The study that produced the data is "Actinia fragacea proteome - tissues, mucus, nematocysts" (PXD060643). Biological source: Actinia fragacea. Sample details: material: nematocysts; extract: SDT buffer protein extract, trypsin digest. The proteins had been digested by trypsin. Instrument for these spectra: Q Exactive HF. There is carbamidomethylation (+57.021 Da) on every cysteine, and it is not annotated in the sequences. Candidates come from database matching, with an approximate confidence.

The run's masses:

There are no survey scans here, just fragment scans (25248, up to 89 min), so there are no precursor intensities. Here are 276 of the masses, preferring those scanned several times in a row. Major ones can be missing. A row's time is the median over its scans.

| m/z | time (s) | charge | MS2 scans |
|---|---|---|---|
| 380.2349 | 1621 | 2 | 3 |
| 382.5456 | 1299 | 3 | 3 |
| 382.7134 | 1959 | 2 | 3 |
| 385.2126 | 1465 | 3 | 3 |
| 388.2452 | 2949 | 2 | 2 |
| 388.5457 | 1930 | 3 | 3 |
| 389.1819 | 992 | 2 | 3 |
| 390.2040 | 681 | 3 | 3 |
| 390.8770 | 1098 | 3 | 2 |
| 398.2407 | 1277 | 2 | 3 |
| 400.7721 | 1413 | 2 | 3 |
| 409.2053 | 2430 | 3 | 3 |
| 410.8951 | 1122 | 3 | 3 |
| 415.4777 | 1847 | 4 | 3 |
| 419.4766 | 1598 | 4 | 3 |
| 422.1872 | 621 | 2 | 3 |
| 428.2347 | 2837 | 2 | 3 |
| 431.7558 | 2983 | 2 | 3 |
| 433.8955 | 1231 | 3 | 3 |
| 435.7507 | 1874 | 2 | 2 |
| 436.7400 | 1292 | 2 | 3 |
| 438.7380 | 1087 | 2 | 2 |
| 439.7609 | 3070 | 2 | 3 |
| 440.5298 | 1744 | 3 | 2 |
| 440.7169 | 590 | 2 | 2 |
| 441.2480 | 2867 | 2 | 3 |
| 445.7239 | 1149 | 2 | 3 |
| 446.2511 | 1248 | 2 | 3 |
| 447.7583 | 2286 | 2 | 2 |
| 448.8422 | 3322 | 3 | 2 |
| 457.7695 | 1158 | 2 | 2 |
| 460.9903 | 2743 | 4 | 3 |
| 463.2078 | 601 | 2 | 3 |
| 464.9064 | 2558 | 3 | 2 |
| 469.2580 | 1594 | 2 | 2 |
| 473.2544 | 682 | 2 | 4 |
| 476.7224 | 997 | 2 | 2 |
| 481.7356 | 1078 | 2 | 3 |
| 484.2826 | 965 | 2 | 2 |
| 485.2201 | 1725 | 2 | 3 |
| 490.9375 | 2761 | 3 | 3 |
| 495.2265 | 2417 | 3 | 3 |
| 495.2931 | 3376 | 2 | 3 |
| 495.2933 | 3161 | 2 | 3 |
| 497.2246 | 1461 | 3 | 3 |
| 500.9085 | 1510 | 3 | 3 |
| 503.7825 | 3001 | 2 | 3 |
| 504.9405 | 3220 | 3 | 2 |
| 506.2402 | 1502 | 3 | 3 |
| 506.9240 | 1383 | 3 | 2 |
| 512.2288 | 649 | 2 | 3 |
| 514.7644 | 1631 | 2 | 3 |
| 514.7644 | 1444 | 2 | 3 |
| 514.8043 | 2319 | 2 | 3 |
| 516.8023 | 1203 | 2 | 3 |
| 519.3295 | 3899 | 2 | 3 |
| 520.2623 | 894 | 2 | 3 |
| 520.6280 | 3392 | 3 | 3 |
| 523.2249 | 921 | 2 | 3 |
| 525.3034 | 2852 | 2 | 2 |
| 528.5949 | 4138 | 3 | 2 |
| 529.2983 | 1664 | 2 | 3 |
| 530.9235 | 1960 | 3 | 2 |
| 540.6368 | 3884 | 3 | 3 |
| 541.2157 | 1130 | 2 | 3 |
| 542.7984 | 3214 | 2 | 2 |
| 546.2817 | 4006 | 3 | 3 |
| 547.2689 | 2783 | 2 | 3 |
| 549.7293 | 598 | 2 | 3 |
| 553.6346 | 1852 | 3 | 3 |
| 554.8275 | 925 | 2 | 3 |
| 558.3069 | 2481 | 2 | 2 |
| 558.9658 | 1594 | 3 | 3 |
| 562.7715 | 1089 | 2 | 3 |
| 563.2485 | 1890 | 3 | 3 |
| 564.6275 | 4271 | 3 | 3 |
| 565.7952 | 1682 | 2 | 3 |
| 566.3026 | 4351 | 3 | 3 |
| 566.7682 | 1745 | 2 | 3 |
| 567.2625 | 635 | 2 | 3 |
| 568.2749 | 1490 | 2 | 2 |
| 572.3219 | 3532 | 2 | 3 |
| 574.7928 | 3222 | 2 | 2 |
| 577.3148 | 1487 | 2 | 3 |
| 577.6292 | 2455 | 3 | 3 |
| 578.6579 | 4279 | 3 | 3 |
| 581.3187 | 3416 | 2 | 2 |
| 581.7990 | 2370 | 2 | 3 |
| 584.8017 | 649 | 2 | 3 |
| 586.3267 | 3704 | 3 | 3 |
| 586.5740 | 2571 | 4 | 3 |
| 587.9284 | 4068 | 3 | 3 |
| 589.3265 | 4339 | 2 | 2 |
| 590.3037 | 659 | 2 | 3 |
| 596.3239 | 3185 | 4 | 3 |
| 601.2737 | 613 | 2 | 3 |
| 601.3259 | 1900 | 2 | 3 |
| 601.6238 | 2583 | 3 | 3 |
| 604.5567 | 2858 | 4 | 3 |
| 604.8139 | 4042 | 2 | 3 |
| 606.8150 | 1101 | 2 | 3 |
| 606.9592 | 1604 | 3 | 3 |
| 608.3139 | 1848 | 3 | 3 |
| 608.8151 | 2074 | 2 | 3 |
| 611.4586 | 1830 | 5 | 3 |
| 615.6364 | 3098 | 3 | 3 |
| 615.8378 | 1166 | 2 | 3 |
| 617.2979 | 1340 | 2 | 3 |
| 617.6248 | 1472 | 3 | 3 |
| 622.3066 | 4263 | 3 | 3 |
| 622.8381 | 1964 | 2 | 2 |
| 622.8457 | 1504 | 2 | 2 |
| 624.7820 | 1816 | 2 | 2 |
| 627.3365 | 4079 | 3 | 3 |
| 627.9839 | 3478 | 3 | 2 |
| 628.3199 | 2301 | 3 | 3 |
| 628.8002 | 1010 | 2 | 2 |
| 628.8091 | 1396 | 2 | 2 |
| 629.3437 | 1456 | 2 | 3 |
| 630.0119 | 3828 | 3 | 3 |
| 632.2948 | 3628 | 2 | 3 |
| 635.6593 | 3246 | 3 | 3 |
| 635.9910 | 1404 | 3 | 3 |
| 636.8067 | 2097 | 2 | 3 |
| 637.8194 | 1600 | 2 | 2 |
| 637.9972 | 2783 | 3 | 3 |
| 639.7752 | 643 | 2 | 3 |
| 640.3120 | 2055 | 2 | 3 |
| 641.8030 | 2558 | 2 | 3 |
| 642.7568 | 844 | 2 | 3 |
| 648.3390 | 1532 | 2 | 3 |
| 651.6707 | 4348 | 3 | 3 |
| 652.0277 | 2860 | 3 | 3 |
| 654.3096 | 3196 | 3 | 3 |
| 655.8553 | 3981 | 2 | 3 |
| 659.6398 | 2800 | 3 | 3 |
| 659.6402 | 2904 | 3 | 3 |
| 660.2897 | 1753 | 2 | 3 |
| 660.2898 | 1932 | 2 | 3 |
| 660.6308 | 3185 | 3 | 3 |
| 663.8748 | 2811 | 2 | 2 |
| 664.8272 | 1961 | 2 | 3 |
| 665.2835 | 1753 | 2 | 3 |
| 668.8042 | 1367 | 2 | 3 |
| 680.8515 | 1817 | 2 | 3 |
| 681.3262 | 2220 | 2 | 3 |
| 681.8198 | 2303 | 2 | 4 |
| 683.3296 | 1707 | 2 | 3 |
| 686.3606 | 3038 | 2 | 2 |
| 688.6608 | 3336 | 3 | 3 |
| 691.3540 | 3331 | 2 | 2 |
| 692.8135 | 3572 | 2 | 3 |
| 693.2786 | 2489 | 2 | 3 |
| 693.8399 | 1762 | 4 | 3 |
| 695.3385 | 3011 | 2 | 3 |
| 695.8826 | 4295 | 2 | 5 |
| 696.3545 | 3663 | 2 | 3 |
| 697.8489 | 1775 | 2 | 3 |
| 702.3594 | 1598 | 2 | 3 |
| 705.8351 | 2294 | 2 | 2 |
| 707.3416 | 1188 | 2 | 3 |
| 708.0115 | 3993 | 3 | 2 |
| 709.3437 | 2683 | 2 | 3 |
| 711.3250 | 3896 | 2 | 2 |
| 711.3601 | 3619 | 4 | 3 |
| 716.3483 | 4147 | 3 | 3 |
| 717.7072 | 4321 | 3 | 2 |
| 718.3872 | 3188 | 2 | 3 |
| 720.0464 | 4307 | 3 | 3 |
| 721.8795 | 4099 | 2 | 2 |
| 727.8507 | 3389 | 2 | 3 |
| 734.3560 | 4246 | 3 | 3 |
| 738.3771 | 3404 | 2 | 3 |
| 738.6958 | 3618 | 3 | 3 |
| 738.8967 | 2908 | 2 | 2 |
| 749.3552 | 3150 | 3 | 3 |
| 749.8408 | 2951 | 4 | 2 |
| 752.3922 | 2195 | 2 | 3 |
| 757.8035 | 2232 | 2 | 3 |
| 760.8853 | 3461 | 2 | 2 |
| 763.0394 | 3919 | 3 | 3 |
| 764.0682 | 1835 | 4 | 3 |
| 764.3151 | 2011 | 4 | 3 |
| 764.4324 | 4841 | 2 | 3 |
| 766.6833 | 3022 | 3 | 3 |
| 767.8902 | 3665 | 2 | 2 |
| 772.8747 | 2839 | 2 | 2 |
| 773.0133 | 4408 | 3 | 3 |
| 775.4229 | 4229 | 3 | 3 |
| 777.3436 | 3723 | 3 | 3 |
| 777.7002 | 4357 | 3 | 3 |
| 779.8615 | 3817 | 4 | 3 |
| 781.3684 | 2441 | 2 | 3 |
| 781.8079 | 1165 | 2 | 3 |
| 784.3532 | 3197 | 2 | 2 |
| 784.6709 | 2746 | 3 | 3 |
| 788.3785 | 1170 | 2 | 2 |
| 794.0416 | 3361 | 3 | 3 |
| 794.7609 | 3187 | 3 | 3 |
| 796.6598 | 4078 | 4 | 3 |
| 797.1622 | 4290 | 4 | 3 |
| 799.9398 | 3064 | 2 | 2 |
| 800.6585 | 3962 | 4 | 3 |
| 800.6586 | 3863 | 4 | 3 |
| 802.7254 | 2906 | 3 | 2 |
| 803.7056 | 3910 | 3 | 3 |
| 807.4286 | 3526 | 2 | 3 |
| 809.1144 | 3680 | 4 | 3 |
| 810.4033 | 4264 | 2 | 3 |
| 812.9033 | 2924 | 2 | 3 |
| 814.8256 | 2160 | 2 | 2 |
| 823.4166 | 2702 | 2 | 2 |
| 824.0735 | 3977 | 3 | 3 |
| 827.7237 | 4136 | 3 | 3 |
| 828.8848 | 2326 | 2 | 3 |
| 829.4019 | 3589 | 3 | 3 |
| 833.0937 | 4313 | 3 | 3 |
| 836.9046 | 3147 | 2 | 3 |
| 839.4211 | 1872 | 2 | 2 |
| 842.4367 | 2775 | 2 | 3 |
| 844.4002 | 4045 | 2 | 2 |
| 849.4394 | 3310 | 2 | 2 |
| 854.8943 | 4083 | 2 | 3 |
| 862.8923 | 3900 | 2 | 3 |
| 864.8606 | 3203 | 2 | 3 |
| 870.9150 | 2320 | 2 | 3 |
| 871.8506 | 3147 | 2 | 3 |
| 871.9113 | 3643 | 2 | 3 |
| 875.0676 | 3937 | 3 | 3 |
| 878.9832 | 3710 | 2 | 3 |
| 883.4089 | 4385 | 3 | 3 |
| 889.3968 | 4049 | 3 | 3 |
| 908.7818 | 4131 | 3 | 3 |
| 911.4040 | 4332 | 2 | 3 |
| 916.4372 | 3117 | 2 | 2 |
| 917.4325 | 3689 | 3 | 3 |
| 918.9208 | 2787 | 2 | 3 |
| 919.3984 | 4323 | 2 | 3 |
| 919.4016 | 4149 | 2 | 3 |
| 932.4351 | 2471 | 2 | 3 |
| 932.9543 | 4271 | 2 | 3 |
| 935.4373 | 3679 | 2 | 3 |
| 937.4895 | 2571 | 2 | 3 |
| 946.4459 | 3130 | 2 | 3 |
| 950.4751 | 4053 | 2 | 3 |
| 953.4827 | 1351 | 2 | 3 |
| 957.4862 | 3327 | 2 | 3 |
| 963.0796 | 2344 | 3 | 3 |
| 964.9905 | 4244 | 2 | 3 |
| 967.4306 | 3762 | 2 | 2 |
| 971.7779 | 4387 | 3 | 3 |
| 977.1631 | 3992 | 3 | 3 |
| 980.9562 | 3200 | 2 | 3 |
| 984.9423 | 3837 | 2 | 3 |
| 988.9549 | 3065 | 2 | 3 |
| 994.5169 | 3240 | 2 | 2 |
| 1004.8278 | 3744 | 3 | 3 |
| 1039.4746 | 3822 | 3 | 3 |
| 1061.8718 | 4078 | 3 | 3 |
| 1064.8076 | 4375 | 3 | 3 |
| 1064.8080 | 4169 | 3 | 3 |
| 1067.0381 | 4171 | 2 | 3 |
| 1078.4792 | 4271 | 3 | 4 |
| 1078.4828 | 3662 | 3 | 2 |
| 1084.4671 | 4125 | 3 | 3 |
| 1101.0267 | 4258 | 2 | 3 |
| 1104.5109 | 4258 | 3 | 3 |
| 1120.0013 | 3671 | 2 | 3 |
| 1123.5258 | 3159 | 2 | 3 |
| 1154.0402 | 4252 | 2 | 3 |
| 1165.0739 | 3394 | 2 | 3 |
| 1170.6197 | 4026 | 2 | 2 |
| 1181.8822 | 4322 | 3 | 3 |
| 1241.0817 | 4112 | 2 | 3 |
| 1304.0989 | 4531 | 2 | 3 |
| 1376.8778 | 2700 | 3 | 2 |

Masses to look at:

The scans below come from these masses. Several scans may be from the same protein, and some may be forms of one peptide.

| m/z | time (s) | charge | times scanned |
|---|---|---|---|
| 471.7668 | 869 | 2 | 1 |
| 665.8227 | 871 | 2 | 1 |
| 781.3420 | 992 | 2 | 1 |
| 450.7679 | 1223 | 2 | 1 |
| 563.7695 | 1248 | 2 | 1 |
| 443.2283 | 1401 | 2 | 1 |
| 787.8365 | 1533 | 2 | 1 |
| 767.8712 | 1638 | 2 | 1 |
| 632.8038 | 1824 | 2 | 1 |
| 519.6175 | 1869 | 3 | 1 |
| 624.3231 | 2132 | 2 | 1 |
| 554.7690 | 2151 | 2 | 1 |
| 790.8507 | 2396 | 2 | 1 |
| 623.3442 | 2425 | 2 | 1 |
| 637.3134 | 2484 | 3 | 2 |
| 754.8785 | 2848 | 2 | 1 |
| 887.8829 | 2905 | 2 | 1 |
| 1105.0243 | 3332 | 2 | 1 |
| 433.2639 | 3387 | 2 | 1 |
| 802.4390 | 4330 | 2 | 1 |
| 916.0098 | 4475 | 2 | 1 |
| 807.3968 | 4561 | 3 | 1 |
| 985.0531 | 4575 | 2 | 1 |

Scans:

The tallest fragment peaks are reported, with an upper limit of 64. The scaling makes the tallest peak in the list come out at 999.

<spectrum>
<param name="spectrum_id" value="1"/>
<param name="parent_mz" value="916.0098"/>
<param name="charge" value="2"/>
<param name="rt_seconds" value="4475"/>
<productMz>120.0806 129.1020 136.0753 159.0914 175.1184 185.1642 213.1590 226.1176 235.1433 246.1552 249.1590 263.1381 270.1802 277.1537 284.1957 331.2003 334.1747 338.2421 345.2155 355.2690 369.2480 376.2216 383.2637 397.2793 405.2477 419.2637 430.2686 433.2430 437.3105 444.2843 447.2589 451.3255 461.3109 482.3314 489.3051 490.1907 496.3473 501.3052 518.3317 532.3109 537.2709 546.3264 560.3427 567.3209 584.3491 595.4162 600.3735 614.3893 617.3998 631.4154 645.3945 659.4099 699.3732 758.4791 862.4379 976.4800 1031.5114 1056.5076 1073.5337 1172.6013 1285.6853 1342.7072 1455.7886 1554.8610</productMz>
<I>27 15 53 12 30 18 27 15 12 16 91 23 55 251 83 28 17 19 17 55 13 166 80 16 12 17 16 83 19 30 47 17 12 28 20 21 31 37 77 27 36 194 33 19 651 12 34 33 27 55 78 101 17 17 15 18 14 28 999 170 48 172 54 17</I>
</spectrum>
ID: IYVLGLVPNYDPQIAR
Confidence: firm, 99%
Source protein: Uncharacterized protein LOC116307005 (LOC116307005, A0A6P8J4T9, Actinia tenebrosa)
Marked peaks: y9+ 1073.53, y5+ 584.35, b2+ 277.15, b5+ 546.33, y12+ 1342.71, y10+ 1172.60, b3+ 376.22, b6+ 659.41, a2+ 249.16, int LGL 284.20, int YVLG 433.24, int VLGL 383.26, a5+ 518.33, int VLG 270.18, a6+ 631.42, y13+ 1455.79, immonium Y 136.08, y11+ 1285.69, y9++ 537.27, y1+ 175.12, y9-NH3+ 1056.51, int VL 213.16, int YV 263.14, int PNYD 490.19, b4+ 489.31, y5-NH3+ 567.32, y8+ 976.48, int VL-CO 185.16, y6+ 699.37, y14+ 1554.86, b7+ 758.48, y2+ 246.16, int PQ 226.12, y7+ 862.44, a4+ 461.31, int YV-CO 235.14

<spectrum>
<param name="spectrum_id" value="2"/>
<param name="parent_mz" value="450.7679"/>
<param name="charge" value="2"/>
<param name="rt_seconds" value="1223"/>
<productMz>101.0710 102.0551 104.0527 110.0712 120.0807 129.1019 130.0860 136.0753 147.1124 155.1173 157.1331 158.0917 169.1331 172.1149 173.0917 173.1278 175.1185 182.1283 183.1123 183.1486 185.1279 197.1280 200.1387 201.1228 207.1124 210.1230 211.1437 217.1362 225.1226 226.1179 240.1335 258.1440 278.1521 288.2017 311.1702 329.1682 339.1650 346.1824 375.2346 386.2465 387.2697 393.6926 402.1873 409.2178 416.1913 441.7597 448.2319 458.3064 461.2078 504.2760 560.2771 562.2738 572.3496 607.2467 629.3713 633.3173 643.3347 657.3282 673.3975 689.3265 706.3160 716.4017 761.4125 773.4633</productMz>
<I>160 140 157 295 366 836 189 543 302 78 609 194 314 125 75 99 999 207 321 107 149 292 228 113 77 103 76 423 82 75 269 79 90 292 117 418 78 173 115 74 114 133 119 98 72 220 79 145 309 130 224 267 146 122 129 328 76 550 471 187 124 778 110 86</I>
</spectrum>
ID: QVTNAVLR
Confidence: firm, 98%
Source protein: Cullin-1 (LOC116296640, A0A6P8HZ34, Actinia tenebrosa)
Marked peaks: y1+ 175.12, y6+ 673.40, y2+ 288.20, a2+ 200.14, parent-H2O++ 441.76, y1-NH3+ 158.09, a1+ 101.07, y5+ 572.35, y4+ 458.31, b3-H2O+ 311.17, y3+ 387.27, b2-H2O+ 210.12

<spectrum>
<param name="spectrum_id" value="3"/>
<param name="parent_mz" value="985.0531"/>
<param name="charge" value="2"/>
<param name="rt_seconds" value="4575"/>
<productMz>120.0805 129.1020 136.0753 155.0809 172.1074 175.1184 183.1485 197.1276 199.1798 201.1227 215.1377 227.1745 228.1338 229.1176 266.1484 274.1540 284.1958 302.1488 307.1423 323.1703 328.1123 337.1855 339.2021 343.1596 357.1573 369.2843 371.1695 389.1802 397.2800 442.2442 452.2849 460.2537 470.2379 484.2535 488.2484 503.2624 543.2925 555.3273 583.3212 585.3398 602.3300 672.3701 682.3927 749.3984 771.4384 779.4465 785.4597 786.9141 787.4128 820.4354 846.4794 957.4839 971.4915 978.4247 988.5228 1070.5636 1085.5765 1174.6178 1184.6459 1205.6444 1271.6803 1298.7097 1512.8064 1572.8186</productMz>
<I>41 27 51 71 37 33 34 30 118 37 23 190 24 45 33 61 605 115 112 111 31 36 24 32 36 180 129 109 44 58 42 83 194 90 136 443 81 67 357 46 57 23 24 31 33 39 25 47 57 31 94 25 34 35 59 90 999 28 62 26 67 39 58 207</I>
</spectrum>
ID: ILGLPGFSVPPAAFVPVCK
Confidence: firm, 99%
Source protein: Uncharacterized protein LOC116307005 (LOC116307005, A0A6P8J4T9, Actinia tenebrosa)
Marked peaks: y10+ 1085.58, b3+ 284.20, y4+ 503.26, int PPAAFV 583.32, y15+ 1572.82, b2+ 227.17, a4+ 369.28, int PGFSV 488.25, a2+ 199.18, int PGF 302.15, y2+ 307.14, y3-NH3+ 389.18, int PPAAF 484.25, y10++ 543.29, int PG 155.08, y12+ 1271.68, y11+ 1184.65, y9+ 988.52, y5+ 602.33, y15++ isotope 787.41, y15++ 786.91, b4+ 397.28, immonium F 120.08, int PPAA 337.19, int PVC 357.16, y9-NH3+ 971.49, int PPA 266.15, y6+ 749.40, y7+ 820.44, int VP 197.13, y1-H2O+ 129.10, b8+ 785.46

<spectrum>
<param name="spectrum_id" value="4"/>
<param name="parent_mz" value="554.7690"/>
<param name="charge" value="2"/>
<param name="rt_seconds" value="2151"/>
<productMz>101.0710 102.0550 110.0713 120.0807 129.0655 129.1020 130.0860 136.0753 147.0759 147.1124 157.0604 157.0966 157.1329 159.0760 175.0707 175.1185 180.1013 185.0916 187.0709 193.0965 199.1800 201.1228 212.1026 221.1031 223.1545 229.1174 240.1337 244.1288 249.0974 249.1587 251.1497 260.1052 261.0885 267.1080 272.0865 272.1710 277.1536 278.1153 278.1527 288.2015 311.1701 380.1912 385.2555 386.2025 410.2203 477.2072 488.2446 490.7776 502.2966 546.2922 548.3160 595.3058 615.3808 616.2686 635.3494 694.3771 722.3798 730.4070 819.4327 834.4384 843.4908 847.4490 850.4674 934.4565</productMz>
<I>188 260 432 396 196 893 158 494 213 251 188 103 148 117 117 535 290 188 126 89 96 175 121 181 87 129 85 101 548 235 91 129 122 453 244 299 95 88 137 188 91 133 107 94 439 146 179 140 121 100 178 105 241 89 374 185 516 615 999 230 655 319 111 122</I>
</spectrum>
ID: SSDPSSYIPR
Confidence: firm, 99%
Source protein: Uncharacterized protein LOC116307005 (LOC116307005, A0A6P8J4T9, Actinia tenebrosa)
Marked peaks: y7+ 819.43, y1+ 175.12, y6+ 722.38, immonium Y 136.08, y7++ 410.22, y5+ 635.35, y2+ 272.17, b3-H2O+ 272.09, a2+ 147.08, b2-H2O+ 157.06, y4+ 548.32, y8+ 934.46, b2+ 175.07, y3+ 385.26
Likely interfering peptide: EHIDIVLDR (2+), giving b2+ 267.11, b3+ 380.19, y4+ 502.30, y5+ 615.38, y6+ 730.41, y7+ 843.49

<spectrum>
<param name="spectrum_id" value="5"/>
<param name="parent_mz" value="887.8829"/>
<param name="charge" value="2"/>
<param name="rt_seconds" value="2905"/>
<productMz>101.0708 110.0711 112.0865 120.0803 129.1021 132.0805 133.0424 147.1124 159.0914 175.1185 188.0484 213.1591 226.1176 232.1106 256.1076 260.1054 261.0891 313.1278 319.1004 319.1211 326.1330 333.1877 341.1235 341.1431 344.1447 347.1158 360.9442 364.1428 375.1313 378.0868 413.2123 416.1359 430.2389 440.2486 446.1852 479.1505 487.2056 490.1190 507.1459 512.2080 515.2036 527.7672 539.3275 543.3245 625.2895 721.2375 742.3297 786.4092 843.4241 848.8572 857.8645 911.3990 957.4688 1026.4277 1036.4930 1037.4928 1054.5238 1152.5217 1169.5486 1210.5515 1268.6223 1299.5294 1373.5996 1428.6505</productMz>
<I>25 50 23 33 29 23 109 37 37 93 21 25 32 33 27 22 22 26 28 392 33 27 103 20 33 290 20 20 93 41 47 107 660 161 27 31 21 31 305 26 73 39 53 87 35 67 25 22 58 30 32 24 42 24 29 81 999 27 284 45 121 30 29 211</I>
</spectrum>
ID: CWCVDPNGNE[Methyl]VPGTR
Confidence: speculative, 35%
Competing matches: anything else, fair, 65%
Source protein: Uncharacterized protein LOC116307005 (LOC116307005, A0A6P8J4T9, Actinia tenebrosa), if the peptide is right
Marked peaks: y10+ 1054.52, y4+ 430.24, a2+ 319.12, b3+ 507.15, b2+ 347.12, y11+ 1169.55, y13+ 1428.65, y12+ 1268.62, a1+ 133.04, int CVD 375.13, y1+ 175.12, y10-NH3+ 1037.49, b5+ 721.24, y8+ 843.42, y4-NH3+ 413.21, y9+ 957.47, y10++ 527.77, immonium W 159.09, int PNGNE[Methyl]V 625.29, int CV-CO 232.11, a3+ 479.15, y3+ 333.19, int WCV 446.19, y11-NH3+ 1152.52, immonium R-NH3 112.09, y7+ 786.41, int CV 260.11

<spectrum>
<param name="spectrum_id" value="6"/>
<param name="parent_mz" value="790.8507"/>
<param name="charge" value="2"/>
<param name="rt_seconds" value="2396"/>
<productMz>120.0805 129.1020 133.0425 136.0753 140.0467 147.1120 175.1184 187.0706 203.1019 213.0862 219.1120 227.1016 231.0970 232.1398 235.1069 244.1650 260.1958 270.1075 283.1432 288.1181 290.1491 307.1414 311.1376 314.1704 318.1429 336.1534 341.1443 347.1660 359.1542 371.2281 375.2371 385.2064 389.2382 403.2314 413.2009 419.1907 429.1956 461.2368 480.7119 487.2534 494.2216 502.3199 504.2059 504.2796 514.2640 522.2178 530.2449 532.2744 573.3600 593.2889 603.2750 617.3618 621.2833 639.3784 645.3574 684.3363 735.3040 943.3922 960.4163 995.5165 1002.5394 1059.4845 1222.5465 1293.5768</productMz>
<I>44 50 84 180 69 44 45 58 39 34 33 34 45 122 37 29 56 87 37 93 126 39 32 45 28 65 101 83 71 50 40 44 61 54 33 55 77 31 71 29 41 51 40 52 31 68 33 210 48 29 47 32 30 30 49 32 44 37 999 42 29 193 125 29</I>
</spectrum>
ID: GETAYVPQCLDDGR
Confidence: firm, 99%
Source protein: Uncharacterized protein LOC116307005 (LOC116307005, A0A6P8J4T9, Actinia tenebrosa)
Marked peaks: y8+ 960.42, y9+ 1059.48, immonium Y 136.08, y10+ 1222.55, y2+ 232.14, b4-H2O+ 341.14, b3+ 288.12, b3-H2O+ 270.11, immonium C(cam) 133.04, y3+ 347.17, y8++ 480.71, b4+ 359.15, b5+ 522.22, int TAY 336.15, b2+ 187.07, b6-H2O+ 603.28, y1+ 175.12, int ET 231.10, y6+ 735.30, a5+ 494.22, b5-H2O+ 504.21, int ET-CO 203.10, int AY 235.11, y8-NH3+ 943.39, int ET-H2O 213.09, y9++ 530.24, b6+ 621.28, a6+ 593.29, y11+ 1293.58, int TAY-H2O 318.14

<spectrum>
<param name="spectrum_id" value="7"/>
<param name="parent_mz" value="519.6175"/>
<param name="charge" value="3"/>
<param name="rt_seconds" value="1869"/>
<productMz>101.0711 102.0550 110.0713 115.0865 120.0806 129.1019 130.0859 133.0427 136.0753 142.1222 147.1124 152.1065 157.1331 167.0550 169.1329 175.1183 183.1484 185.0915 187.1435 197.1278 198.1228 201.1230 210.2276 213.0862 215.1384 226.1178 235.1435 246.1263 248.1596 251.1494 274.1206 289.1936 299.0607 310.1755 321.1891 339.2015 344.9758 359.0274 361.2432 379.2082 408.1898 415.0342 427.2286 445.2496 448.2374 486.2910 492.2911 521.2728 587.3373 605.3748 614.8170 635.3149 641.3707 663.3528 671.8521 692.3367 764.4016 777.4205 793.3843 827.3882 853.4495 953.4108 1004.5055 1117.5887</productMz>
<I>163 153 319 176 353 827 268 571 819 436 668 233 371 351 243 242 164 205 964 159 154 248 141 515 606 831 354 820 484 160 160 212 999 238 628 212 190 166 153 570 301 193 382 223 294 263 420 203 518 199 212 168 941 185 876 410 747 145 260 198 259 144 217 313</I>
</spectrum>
ID: LTPQICKEPELTK
Confidence: firm, 99%
Source protein: Uncharacterized protein LOC116307005 (LOC116307005, A0A6P8J4T9, Actinia tenebrosa)
Marked peaks: a2+ 187.14, y11++ 671.85, y1-H2O+ 129.10, y1+ 147.11, b2+ 215.14, immonium C(cam) 133.04, y5+ 587.34, y2+ 248.16, y9+ 1117.59, y11+++ 448.24, y1-NH3+ 130.09, y8+ 1004.51, y10-NH3++ 614.82, int PQI 339.20, immonium Q 101.07, b2-H2O+ 197.13, y3+ 361.24, immonium E 102.06
Likely interfering peptide: IQHILCTGNLCTK (3+), giving b3+ 379.21, y3+ 408.19, b4+ 492.29, y4+ 521.27, b5+ 605.37, y5+ 635.31, y6+ 692.34, y7+ 793.38, y8+ 953.41

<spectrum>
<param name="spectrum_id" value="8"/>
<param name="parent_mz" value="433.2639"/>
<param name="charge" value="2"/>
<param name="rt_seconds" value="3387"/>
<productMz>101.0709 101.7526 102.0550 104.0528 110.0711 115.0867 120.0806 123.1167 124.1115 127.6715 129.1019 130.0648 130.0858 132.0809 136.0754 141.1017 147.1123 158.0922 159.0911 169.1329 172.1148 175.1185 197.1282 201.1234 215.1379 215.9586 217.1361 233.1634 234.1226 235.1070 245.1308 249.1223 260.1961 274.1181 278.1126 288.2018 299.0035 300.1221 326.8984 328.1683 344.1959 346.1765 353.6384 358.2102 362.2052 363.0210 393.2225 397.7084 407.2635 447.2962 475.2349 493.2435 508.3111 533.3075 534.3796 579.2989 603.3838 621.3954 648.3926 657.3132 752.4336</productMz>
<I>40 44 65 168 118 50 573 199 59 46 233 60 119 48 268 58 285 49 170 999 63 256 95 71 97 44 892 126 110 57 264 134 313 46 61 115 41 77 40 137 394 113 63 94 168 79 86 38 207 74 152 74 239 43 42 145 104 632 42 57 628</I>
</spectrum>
ID: IMLTFIK
Confidence: firm, 99%
Source protein: Uncharacterized protein LOC116307005 (LOC116307005, A0A6P8J4T9, Actinia tenebrosa)
Marked peaks: a2+ 217.14, y5+ 621.40, y6+ 752.43, immonium F 120.08, int LTF-H2O 344.20, y2+ 260.20, y1+ 147.11, b2+ 245.13, y4+ 508.31, y1-H2O+ 129.10, y3+ 407.26, int LTF 362.21, immonium M 104.05, int MLT-H2O 328.17, int TF 249.12, y1-NH3+ 130.09, int MLT 346.18, y5-H2O+ 603.38, int LT 215.14, int LT-H2O 197.13, b3+ 358.21, int MLTF 493.24

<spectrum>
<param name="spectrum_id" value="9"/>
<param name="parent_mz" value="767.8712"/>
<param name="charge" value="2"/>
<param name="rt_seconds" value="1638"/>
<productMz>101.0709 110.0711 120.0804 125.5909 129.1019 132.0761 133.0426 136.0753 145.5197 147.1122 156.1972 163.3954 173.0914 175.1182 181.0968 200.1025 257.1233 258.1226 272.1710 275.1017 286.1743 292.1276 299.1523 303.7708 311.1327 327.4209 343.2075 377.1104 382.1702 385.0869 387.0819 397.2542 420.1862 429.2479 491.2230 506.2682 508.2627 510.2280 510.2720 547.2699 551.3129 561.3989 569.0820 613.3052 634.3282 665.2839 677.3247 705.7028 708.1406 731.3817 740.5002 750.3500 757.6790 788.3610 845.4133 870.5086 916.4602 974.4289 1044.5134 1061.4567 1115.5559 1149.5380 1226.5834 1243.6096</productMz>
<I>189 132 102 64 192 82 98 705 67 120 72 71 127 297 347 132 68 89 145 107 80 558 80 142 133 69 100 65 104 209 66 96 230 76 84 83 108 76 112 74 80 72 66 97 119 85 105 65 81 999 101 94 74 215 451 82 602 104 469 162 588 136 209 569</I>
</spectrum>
ID: YQQAQANPGAYAPR
Confidence: firm, 99%
Source protein: Uncharacterized protein LOC116307005 (LOC116307005, A0A6P8J4T9, Actinia tenebrosa)
Marked peaks: y7+ 731.38, immonium Y 136.08, y9+ 916.46, y11+ 1115.56, y12+ 1243.61, b2+ 292.13, y10+ 1044.51, y1+ 175.12, b3+ 420.19, y12-NH3+ 1226.58, immonium Q 101.07, y2+ 272.17, int QA 200.10, y6+ 634.33, b2-NH3+ 275.10, y3+ 343.21, b4+ 491.22, y4+ 506.27, int QQ 257.12

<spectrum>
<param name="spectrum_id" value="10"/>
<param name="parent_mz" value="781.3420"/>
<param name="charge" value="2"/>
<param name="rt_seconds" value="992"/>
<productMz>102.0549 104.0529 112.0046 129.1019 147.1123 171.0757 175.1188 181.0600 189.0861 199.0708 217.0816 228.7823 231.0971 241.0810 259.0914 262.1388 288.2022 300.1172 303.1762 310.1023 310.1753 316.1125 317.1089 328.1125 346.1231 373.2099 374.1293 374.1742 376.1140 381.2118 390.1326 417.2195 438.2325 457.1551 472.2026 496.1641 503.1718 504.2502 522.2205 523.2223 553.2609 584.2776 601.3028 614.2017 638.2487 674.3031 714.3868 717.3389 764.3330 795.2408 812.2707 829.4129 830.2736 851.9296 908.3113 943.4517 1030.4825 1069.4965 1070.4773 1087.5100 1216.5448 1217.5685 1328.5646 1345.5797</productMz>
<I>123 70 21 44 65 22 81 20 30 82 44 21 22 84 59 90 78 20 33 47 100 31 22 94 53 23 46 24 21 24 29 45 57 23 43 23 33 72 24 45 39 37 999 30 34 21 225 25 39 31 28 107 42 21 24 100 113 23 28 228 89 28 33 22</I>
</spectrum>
ID: ESEEGSNDLPSNQR
Confidence: firm, 99%
Source protein: Uncharacterized protein LOC116307005 (LOC116307005, A0A6P8J4T9, Actinia tenebrosa)
Marked peaks: y5+ 601.30, y10+ 1087.51, y6+ 714.39, a1+ 102.05, y9+ 1030.48, y7+ 829.41, y8+ 943.45, b3-H2O+ 328.11, y11+ 1216.54, int EE-H2O 241.08, b2-H2O+ 199.07, y1+ 175.12, y4+ 504.25, int EE 259.09, b3+ 346.12, int GSND 374.13, y3+ 417.22, b2+ 217.08, b8-H2O+ 830.27, y5-NH3+ 584.28, y2+ 303.18, y12-NH3+ 1328.56, int EEG 316.11, a2+ 189.09, y10-NH3+ 1070.48, y10-H2O+ 1069.50, b4-H2O+ 457.16, y12+ 1345.58, int EE-CO 231.10, int SND 317.11

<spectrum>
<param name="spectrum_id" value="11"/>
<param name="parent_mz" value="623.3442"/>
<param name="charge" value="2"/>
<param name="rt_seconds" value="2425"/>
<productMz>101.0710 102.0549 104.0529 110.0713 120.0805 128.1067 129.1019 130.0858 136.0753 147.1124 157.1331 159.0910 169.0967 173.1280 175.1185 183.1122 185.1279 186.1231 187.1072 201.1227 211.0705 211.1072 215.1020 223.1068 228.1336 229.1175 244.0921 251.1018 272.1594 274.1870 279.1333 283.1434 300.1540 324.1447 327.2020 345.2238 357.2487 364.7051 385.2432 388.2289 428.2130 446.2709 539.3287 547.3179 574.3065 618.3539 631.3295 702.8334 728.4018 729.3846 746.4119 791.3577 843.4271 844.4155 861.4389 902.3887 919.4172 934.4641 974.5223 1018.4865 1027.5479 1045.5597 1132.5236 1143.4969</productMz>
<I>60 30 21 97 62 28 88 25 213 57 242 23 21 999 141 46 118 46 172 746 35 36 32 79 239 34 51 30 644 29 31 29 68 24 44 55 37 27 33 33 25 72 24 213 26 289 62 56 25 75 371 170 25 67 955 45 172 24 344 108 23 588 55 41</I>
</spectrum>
ID: SIAIDQATTGLR
Confidence: firm, 99%
Source protein: Uncharacterized protein LOC116307005 (LOC116307005, A0A6P8J4T9, Actinia tenebrosa)
Marked peaks: a2+ 173.13, y8+ 861.44, b2+ 201.12, b3+ 272.16, y10+ 1045.56, y7+ 746.41, y9+ 974.52, y6+ 618.35, int IA-CO 157.13, y5+ 547.32, y1+ 175.12, int IA 185.13, y7-NH3+ 729.38, y4+ 446.27, int AID 300.15, y8-NH3+ 844.42, immonium Q 101.07, y3+ 345.22, int DQ 244.09, b2-H2O+ 183.11, a4+ 357.25, int ID 229.12, b4+ 385.24, y7-H2O++ 364.71, y7-H2O+ 728.40, int AIDQ 428.21, y8-H2O+ 843.43, y10-H2O+ 1027.55

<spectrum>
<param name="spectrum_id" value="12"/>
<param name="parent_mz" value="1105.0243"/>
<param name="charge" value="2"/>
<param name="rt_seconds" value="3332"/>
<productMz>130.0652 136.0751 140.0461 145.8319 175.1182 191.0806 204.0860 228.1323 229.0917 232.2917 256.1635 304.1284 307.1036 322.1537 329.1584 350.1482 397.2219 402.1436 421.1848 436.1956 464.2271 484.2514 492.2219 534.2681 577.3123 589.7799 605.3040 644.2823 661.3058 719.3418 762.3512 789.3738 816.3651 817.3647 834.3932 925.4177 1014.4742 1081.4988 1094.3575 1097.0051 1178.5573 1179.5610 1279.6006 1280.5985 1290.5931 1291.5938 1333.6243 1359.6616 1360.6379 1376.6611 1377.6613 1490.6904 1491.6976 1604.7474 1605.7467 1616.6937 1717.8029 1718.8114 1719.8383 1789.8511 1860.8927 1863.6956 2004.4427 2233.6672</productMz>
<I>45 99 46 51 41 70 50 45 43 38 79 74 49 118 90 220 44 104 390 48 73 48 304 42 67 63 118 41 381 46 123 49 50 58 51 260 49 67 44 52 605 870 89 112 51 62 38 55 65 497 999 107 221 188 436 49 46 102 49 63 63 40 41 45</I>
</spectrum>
ID: YWAAINNPTPGVYTPQCTR
Confidence: firm, 99%
Source protein: Uncharacterized protein LOC116307005 (LOC116307005, A0A6P8J4T9, Actinia tenebrosa)
Marked peaks: y10+ isotope 1179.56, y10+ 1178.56, y12+ 1376.66, b3+ 421.18, y5+ 661.31, b4+ 492.22, y7+ 925.42, b2+ 350.15, y14+ 1604.75, y6+ 762.35, a2+ 322.15, b5+ 605.30, y11+ isotope 1280.60, y13+ 1490.69, immonium Y 136.08, int WAA 329.16, y11+ 1279.60, int AAI 256.16, a4+ 464.23, a5+ 577.31, y9+ 1081.50, y10++ 589.78, b7-NH3+ 816.37, b9-NH3+ 1014.47, y3+ 436.20, y15+ 1717.80, b6+ 719.34, int IN 228.13, int NN 229.09, y1+ 175.12, y5-NH3+ 644.28

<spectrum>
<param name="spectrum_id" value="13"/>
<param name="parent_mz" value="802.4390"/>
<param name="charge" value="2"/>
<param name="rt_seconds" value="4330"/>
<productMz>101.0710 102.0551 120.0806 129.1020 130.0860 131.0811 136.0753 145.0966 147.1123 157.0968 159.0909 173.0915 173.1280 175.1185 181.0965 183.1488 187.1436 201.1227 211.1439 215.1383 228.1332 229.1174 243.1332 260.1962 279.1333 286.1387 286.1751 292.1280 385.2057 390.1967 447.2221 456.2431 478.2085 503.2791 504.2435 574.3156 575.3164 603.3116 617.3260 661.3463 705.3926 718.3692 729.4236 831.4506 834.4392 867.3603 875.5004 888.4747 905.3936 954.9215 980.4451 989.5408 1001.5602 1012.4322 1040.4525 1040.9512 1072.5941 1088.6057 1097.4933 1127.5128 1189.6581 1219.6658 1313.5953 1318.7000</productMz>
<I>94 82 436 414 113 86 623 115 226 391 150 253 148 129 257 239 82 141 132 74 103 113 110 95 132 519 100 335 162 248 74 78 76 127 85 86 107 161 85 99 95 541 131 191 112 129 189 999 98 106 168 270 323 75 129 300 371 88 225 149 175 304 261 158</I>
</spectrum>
ID: GVEVFAIGIGSALNEK
Confidence: firm, 99%
Source protein: Uncharacterized protein LOC116307005 (LOC116307005, A0A6P8J4T9, Actinia tenebrosa)
Marked peaks: y9+ 888.47, y7+ 718.37, b3+ 286.14, immonium F 120.08, a2+ 129.10, b2+ 157.10, y11+ 1072.59, y10+ 1001.56, y12+ 1219.67, y3+ 390.20, y1+ 147.11, y8+ 831.45, b4+ 385.21, b6+ 603.31, int VE-CO 201.12, y4+ 503.28, y1-NH3+ 130.09, int VE 229.12, a6+ 575.32, int LN 228.13, y6+ 661.35, y5+ 574.32, immonium E 102.06, int EVFA 447.22

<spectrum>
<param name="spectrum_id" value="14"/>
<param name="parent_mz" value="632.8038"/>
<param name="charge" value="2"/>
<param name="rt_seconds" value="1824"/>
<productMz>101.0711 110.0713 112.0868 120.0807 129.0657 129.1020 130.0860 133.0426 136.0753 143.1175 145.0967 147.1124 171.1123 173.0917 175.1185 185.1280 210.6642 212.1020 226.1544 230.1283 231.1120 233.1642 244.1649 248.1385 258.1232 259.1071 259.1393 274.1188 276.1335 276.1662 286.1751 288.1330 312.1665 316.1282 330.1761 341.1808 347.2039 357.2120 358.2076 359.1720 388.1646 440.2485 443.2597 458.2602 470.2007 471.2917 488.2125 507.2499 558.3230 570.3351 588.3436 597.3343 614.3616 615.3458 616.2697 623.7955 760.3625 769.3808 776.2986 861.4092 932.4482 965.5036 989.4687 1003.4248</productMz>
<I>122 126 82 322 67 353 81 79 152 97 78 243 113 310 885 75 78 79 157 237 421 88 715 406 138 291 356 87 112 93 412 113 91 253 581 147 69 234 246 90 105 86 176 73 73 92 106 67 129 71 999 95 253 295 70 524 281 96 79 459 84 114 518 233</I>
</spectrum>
ID: QFGATECLNPK
Confidence: firm, 99%
Source protein: S-(hydroxymethyl)glutathione dehydrogenase (LOC116288230, A0A6P8HDZ0, Actinia tenebrosa)
Marked peaks: y2+ 244.16, parent-H2O++ 623.80, y9+ 989.47, y7+ 861.41, a2+ 248.14, y1-H2O+ 129.10, immonium F 120.08, int AT 173.09, b2-NH3+ 259.11, y6+ 760.36, b3-NH3+ 316.13, y3+ 358.21, y1+ 147.11, b9-H2O+ 1003.42, y2-H2O+ 226.15, y3-NH3+ 341.18, b2-H2O+ 258.12, a1+ 101.07, b2+ 276.13, b5-NH3+ 488.21, int CLN 388.16, y4+ 471.29, int CL 274.12, y8+ 932.45, y1-NH3+ 130.09, int NP 212.10, b7-H2O+ 776.30, immonium C(cam) 133.04, int AT-CO 145.10, b6-H2O+ 616.27, int GA 129.07

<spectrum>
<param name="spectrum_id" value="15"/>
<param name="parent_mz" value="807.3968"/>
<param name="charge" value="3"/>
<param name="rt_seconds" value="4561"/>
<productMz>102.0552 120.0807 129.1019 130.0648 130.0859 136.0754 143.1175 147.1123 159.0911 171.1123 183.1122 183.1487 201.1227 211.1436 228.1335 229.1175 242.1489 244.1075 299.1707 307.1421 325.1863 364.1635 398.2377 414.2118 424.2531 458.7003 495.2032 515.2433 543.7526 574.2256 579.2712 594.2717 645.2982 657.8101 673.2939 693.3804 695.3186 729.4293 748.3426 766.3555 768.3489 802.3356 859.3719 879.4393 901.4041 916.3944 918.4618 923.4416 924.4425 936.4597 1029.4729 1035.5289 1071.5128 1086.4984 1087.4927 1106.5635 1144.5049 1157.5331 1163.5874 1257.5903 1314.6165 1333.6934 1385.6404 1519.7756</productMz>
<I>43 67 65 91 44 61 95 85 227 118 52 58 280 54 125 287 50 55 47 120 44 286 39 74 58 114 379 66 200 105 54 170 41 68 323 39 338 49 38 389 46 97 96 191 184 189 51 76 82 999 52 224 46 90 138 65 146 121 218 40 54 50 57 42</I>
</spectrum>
ID: VEPGSTCAVWGLGAVGLATVMGCK
Confidence: firm, 99%
Source protein: S-(hydroxymethyl)glutathione dehydrogenase (LOC116288230, A0A6P8HDZ0, Actinia tenebrosa)
Marked peaks: y9+ 936.46, y7+ 766.36, y4+ 495.20, y6+ 695.32, b2+ 229.12, y3+ 364.16, a2+ 201.12, immonium W 159.09, y10+ 1035.53, y12+ 1163.59, y8+ 879.44, b9+ 901.40, y5+ 594.27, b11+ 1144.50, b10+ 1087.49, int GLG 228.13, y2+ 307.14, int AV 171.11, int PGSTCA 574.23, b8+ 802.34, int AV-CO 143.12, y1+ 147.11, int AVWG 414.21, y11+ 1106.56, y1-H2O+ 129.10, b14+ 1385.64, int WG 244.11, b13+ 1314.62, y14+ 1333.69, int LGA 242.15, int GLGA 299.17, y1-NH3+ 130.09, immonium E 102.06, y15+ 1519.78, b12+ 1257.59, y7-H2O+ 748.34

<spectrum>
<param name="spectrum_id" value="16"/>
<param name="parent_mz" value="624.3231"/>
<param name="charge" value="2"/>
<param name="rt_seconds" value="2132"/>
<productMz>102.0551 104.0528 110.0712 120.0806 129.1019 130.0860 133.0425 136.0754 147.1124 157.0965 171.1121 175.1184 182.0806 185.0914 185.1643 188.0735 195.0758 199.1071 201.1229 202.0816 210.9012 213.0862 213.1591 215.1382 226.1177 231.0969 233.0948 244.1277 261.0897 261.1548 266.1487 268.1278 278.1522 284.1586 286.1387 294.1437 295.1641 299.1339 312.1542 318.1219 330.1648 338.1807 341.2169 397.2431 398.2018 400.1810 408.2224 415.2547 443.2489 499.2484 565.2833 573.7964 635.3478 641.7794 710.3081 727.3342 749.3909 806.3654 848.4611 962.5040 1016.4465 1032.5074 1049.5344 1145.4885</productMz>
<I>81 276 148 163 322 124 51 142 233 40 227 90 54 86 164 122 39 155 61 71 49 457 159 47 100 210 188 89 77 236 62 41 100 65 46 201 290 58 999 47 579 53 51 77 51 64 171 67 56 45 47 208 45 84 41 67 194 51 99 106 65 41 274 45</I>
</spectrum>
ID: TPSNVNNLFNK
Confidence: firm, 99%
Source protein: Uncharacterized protein LOC116307005 (LOC116307005, A0A6P8J4T9, Actinia tenebrosa)
Marked peaks: y1-H2O+ 129.10, y9+ 1049.53, y2+ 261.15, y1+ 147.11, a2+ 171.11, y10++ 573.80, y6+ 749.39, y3+ 408.22, immonium F 120.08, b2+ 199.11, y1-NH3+ 130.09, y8+ 962.50, y7+ 848.46, y2-NH3+ 244.13, b7+ 727.33, b4+ 400.18, int PSN 299.13, int PSNV 398.20, y10-NH3++ 565.28, b3+ 286.14, b5+ 499.25, y5+ 635.35, b3-H2O+ 268.13, b7-NH3+ 710.31, y9-NH3+ 1032.51

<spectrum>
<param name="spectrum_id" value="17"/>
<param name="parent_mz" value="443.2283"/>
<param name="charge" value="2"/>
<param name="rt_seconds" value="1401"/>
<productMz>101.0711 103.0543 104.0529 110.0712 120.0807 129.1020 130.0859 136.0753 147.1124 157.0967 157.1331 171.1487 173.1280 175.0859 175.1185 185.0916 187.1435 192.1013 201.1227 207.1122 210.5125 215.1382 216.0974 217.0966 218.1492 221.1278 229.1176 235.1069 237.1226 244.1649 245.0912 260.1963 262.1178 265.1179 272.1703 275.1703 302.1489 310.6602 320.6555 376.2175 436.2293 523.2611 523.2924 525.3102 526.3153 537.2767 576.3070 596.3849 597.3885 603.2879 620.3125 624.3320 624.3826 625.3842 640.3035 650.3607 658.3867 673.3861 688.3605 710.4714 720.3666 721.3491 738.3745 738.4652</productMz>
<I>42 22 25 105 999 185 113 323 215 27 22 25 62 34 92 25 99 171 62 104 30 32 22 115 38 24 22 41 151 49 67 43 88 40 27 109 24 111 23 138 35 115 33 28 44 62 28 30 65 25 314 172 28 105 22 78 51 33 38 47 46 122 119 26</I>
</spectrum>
ID: FNTFTGAK
Confidence: firm, 99%
Source protein: Uncharacterized protein LOC116307005 (LOC116307005, A0A6P8J4T9, Actinia tenebrosa)
Marked peaks: immonium F 120.08, y1+ 147.11, y1-H2O+ 129.10, y6+ 624.33, y4+ 376.22, y7-NH3+ 721.35, y7+ 738.37, y1-NH3+ 130.09, y3+ 275.17, b2+ 262.12, b2-NH3+ 245.09, y2-NH3+ 201.12, y7-H2O+ 720.37, y2+ 218.15, int NT 216.10

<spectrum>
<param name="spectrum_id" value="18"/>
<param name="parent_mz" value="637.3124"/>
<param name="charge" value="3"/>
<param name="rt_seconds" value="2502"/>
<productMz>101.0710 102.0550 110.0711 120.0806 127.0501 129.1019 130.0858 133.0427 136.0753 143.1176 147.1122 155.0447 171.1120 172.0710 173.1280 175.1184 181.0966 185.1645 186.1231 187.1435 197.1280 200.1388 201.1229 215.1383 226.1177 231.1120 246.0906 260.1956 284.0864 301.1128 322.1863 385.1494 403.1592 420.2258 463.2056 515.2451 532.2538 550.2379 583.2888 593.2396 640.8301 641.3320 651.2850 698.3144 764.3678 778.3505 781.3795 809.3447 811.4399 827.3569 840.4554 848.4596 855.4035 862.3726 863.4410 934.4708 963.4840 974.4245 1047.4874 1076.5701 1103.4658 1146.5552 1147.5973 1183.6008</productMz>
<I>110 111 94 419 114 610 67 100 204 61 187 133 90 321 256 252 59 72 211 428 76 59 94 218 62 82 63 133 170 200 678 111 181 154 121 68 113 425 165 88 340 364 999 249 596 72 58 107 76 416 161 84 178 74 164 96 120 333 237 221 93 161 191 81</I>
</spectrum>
ID: GKPTCFSPTAVLTSCQR
Confidence: firm, 99%
Source protein: Uncharacterized protein LOC116307005 (LOC116307005, A0A6P8J4T9, Actinia tenebrosa)
Marked peaks: y5+ 651.29, y6+ 764.37, y4+ 550.24, immonium F 120.08, y1+ 175.12, b10+ 1047.49, b2+ 186.12, y7+ 863.44, b11+ 1146.56, y3+ 463.21, immonium Q 101.07, immonium C(cam) 133.04, y8+ 934.47, int PTCFS 593.24, b7+ 778.35, b10-H2O++ 515.25

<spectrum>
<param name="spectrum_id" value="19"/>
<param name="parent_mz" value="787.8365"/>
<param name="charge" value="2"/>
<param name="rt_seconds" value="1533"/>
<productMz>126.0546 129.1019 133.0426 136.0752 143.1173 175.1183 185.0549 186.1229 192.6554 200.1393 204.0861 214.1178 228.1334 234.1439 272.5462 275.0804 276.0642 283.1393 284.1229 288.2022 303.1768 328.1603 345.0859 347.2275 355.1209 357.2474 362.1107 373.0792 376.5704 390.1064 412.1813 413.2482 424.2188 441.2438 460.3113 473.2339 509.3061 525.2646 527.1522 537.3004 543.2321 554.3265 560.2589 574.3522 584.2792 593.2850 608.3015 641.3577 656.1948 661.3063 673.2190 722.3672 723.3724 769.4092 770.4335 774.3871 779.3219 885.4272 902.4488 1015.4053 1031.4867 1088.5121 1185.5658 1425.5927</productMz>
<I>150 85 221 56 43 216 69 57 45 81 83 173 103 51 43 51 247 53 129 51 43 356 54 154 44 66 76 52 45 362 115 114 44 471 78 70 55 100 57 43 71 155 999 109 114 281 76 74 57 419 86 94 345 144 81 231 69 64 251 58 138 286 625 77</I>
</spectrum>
ID: CDNPGEQLTPCQR
Confidence: firm, 99%
Source protein: Uncharacterized protein LOC116307005 (LOC116307005, A0A6P8J4T9, Actinia tenebrosa)
Marked peaks: y4+ 560.26, y10+ 1185.57, y5+ 661.31, b3+ 390.11, y9+ 1088.51, y10++ 593.29, y7+ 902.45, b2+ 276.06, y6+ 774.39, a1+ 133.04, y1+ 175.12, y8+ 1031.49, int PGE 284.12, int PGEQ 412.18, y10-H2O++ 584.28, int PGEQL 525.26, b6+ 673.22, a3+ 362.11, y4-NH3+ 543.23, parent-NH3++ 779.32, y7-NH3+ 885.43, b9+ 1015.41, b6-NH3+ 656.19, b5-NH3+ 527.15, b3-NH3+ 373.08, y2+ 303.18

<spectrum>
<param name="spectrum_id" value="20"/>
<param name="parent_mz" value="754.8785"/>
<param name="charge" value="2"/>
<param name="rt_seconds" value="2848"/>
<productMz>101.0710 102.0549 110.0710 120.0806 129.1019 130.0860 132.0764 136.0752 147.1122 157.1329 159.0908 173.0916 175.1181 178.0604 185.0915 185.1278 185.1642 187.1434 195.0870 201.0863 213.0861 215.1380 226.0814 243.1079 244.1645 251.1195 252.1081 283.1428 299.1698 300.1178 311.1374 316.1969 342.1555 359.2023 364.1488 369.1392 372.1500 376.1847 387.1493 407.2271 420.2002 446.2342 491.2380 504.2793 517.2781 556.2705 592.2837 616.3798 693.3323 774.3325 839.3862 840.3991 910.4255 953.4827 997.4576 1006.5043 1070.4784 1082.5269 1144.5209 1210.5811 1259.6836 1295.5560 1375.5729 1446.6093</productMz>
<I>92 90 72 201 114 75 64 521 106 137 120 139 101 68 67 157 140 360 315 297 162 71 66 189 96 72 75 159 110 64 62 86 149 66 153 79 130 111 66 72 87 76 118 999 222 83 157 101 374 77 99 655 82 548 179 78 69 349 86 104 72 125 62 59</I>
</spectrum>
ID: LANQELFTTAGGMR
Confidence: firm, 99%
Source protein: Uncharacterized protein LOC116307005 (LOC116307005, A0A6P8J4T9, Actinia tenebrosa)
Marked peaks: y8+ 840.40, y9+ 953.48, y7+ 693.33, y10+ 1082.53, immonium F 120.08, y6+ 592.28, b2+ 185.13, a2+ 157.13, int NQE 372.15, y5+ 491.24, b3+ 299.17, y11+ 1210.58, y1+ 175.12, immonium Q 101.07, immonium E 102.05, y4+ 420.20, b5+ 556.27
Likely interfering peptide: AEYFSAGYDPPYK (2+), giving y1+ 147.11, b2+ 201.09, b3+ 364.15, y3+ 407.23, y4+ 504.28, y7+ 839.39, y8+ 910.43, y9+ 997.46, y10+ 1144.52

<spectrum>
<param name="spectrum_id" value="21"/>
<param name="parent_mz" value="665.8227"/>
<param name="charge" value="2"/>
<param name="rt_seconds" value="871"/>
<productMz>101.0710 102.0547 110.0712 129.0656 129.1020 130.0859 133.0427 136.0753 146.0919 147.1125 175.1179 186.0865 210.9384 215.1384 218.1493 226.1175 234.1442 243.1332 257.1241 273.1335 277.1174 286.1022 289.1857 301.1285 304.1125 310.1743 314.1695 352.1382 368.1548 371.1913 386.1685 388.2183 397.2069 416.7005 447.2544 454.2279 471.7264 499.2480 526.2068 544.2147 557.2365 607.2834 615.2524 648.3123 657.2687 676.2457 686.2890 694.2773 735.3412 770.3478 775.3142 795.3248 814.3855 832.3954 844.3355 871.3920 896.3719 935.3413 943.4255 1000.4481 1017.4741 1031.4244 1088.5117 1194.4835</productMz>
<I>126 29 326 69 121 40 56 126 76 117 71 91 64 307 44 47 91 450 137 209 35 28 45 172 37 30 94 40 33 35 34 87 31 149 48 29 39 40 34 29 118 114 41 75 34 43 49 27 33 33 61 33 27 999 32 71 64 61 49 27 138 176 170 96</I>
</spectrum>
ID: LEAGQPQCSAAAK
Confidence: firm, 99%
Source protein: Uncharacterized protein LOC116307005 (LOC116307005, A0A6P8J4T9, Actinia tenebrosa)
Marked peaks: y8+ 832.40, b2+ 243.13, a2+ 215.14, y11+ 1088.51, y8++ 416.70, y10+ 1017.47, int AGQ 257.12, immonium Q 101.07, y1-H2O+ 129.10, y1+ 147.11, y6+ 607.28, b3+ 314.17, int GQ 186.09, int AG 129.07, immonium C(cam) 133.04, y9-NH3+ 943.43, y5+ 447.25, int QP 226.12, y3+ 289.19, y2+ 218.15, int PQCSAA 615.25, y1-NH3+ 130.09, b5+ 499.25, y9-H2O++ 471.73, b4+ 371.19, int EAGQ 386.17, y7+ 735.34, int PQCSA 544.21, immonium E 102.05, y10-NH3+ 1000.45, y8-H2O+ 814.39
Likely interfering peptide: SDTMTTEECTR (2+), giving y1+ 175.12, b3+ 304.11, y5+ 694.28, y6+ 795.32, y7+ 896.37

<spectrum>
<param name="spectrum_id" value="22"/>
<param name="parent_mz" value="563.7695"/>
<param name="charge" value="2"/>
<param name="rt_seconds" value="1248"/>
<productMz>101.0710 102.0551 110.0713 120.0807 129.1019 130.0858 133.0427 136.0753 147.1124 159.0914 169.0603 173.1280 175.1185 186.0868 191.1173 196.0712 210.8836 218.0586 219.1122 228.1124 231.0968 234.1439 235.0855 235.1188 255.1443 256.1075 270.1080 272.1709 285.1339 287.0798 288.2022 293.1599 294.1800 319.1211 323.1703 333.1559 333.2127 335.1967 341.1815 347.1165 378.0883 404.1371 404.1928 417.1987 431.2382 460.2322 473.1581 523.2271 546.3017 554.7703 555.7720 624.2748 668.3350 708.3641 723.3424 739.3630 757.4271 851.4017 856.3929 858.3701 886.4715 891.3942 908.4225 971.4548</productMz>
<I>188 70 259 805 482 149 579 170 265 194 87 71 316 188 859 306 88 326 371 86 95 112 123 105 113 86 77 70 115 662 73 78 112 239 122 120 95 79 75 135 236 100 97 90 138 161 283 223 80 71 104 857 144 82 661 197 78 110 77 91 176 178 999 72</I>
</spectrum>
ID: AFGQVTCTSR
Confidence: firm, 99%
Source protein: Uncharacterized protein LOC116307005 (LOC116307005, A0A6P8J4T9, Actinia tenebrosa)
Marked peaks: y8+ 908.42, a2+ 191.12, y5+ 624.27, immonium F 120.08, y6+ 723.34, immonium C(cam) 133.04, b2+ 219.11, y1+ 175.12, y4+ 523.23, immonium Q 101.07, int GQ 186.09, y8-NH3+ 891.39, int FGQ 333.16, y7+ 851.40, b4+ 404.19, y7-H2O++ 417.20

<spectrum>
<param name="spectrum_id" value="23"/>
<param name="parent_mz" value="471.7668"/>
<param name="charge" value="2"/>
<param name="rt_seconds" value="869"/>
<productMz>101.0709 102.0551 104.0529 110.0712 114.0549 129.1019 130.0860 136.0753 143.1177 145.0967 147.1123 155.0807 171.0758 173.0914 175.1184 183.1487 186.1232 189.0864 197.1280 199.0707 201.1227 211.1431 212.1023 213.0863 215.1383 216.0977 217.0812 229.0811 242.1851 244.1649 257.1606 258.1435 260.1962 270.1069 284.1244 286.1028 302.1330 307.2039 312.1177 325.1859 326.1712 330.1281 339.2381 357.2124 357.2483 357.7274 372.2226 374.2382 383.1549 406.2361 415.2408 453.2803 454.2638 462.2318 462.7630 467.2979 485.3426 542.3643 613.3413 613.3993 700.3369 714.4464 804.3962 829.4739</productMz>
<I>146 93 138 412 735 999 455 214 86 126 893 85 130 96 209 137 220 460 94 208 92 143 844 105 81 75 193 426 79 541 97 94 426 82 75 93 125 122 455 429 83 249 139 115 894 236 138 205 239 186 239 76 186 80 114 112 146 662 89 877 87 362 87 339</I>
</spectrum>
ID: [Acetyl]-ADTAGKPIK
Confidence: firm, 99%
Source protein: S-(hydroxymethyl)glutathione dehydrogenase (LOC116288230, A0A6P8HDZ0, Actinia tenebrosa)
Marked peaks: y1-H2O+ 129.10, y3+ 357.25, y1+ 147.11, y6+ 613.40, b1+ 114.05, y5+ 542.36, int DT-CO 189.09, y1-NH3+ 130.09, b3-H2O+ 312.12, y2+ 260.20, b2+ 229.08, y7+ 714.45, y8+ 829.47, b3+ 330.13, y8++ 415.24, b4-H2O+ 383.15, y7++ 357.73, int GK 186.12, int DT-H2O 199.07, int DT 217.08, y8-H2O++ 406.24, y4+ 485.34, int PI 211.14, y3-H2O+ 339.24, int PI-CO 183.15, int TA-CO 145.10, a3+ 302.13, y6++ 307.20, parent-H2O++ 462.76, int AGK 257.16, int TA 173.09, int TA-H2O 155.08, y2-H2O+ 242.19

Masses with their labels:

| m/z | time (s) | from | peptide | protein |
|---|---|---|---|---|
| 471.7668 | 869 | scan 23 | [Acetyl]-ADTAGKPIK | S-(hydroxymethyl)glutathione dehydrogenase (A0A6P8HDZ0) |
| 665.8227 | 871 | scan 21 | LEAGQPQCSAAAK | Uncharacterized protein LOC116307005 (A0A6P8J4T9) |
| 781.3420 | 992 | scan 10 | ESEEGSNDLPSNQR | Uncharacterized protein LOC116307005 (A0A6P8J4T9) |
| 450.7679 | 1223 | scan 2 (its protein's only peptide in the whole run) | QVTNAVLR | Cullin-1 (A0A6P8HZ34) (rests on one peptide) |
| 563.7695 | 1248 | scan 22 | AFGQVTCTSR | Uncharacterized protein LOC116307005 (A0A6P8J4T9) |
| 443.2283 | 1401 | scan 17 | FNTFTGAK | Uncharacterized protein LOC116307005 (A0A6P8J4T9) |
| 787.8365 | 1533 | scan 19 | CDNPGEQLTPCQR | Uncharacterized protein LOC116307005 (A0A6P8J4T9) |
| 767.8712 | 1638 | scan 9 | YQQAQANPGAYAPR | Uncharacterized protein LOC116307005 (A0A6P8J4T9) |
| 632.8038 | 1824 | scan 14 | QFGATECLNPK | S-(hydroxymethyl)glutathione dehydrogenase (A0A6P8HDZ0) |
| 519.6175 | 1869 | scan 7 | LTPQICKEPELTK | Uncharacterized protein LOC116307005 (A0A6P8J4T9) |
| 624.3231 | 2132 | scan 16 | TPSNVNNLFNK | Uncharacterized protein LOC116307005 (A0A6P8J4T9) |
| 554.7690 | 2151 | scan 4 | SSDPSSYIPR | Uncharacterized protein LOC116307005 (A0A6P8J4T9) |
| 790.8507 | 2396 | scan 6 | GETAYVPQCLDDGR | Uncharacterized protein LOC116307005 (A0A6P8J4T9) |
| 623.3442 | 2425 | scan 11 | SIAIDQATTGLR | Uncharacterized protein LOC116307005 (A0A6P8J4T9) |
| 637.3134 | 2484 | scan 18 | GKPTCFSPTAVLTSCQR | Uncharacterized protein LOC116307005 (A0A6P8J4T9) |
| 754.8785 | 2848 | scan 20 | LANQELFTTAGGMR | Uncharacterized protein LOC116307005 (A0A6P8J4T9) |
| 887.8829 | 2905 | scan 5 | CWCVDPNGNE[Methyl]VPGTR (only a guess) | Uncharacterized protein LOC116307005 (A0A6P8J4T9), if the peptide is right |
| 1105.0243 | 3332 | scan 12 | YWAAINNPTPGVYTPQCTR | Uncharacterized protein LOC116307005 (A0A6P8J4T9) |
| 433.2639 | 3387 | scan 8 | IMLTFIK | Uncharacterized protein LOC116307005 (A0A6P8J4T9) |
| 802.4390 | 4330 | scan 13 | GVEVFAIGIGSALNEK | Uncharacterized protein LOC116307005 (A0A6P8J4T9) |
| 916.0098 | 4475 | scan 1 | IYVLGLVPNYDPQIAR | Uncharacterized protein LOC116307005 (A0A6P8J4T9) |
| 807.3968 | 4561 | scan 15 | VEPGSTCAVWGLGAVGLATVMGCK | S-(hydroxymethyl)glutathione dehydrogenase (A0A6P8HDZ0) |
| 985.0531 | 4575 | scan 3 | ILGLPGFSVPPAAFVPVCK | Uncharacterized protein LOC116307005 (A0A6P8J4T9) |

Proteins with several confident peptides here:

- Scans 1, 3, 4, 6, 7, 8, 9, 10, 11, 12, 13, 16, 17, 18, 19, 20, 21 and 22: 18 peptides of Uncharacterized protein LOC116307005 (LOC116307005, A0A6P8J4T9, Actinia tenebrosa). These scans cover residues 389-395, 425-432, 460-473, 508-523, 551-563, 617-629, 777-790, 914-932, 1304-1313, 2366-2376, 2426-2437, 2443-2458, 2705-2717, 3134-3143, 3368-3386, 3563-3579, 3663-3676 and 4010-4023 of its 7743 residues. Scan 5 may belong here too.
- Scans 14, 15 and 23: 3 peptides of S-(hydroxymethyl)glutathione dehydrogenase (LOC116288230, A0A6P8HDZ0, Actinia tenebrosa). These scans cover residues 2-10, 192-215 and 237-247 of its 377 residues.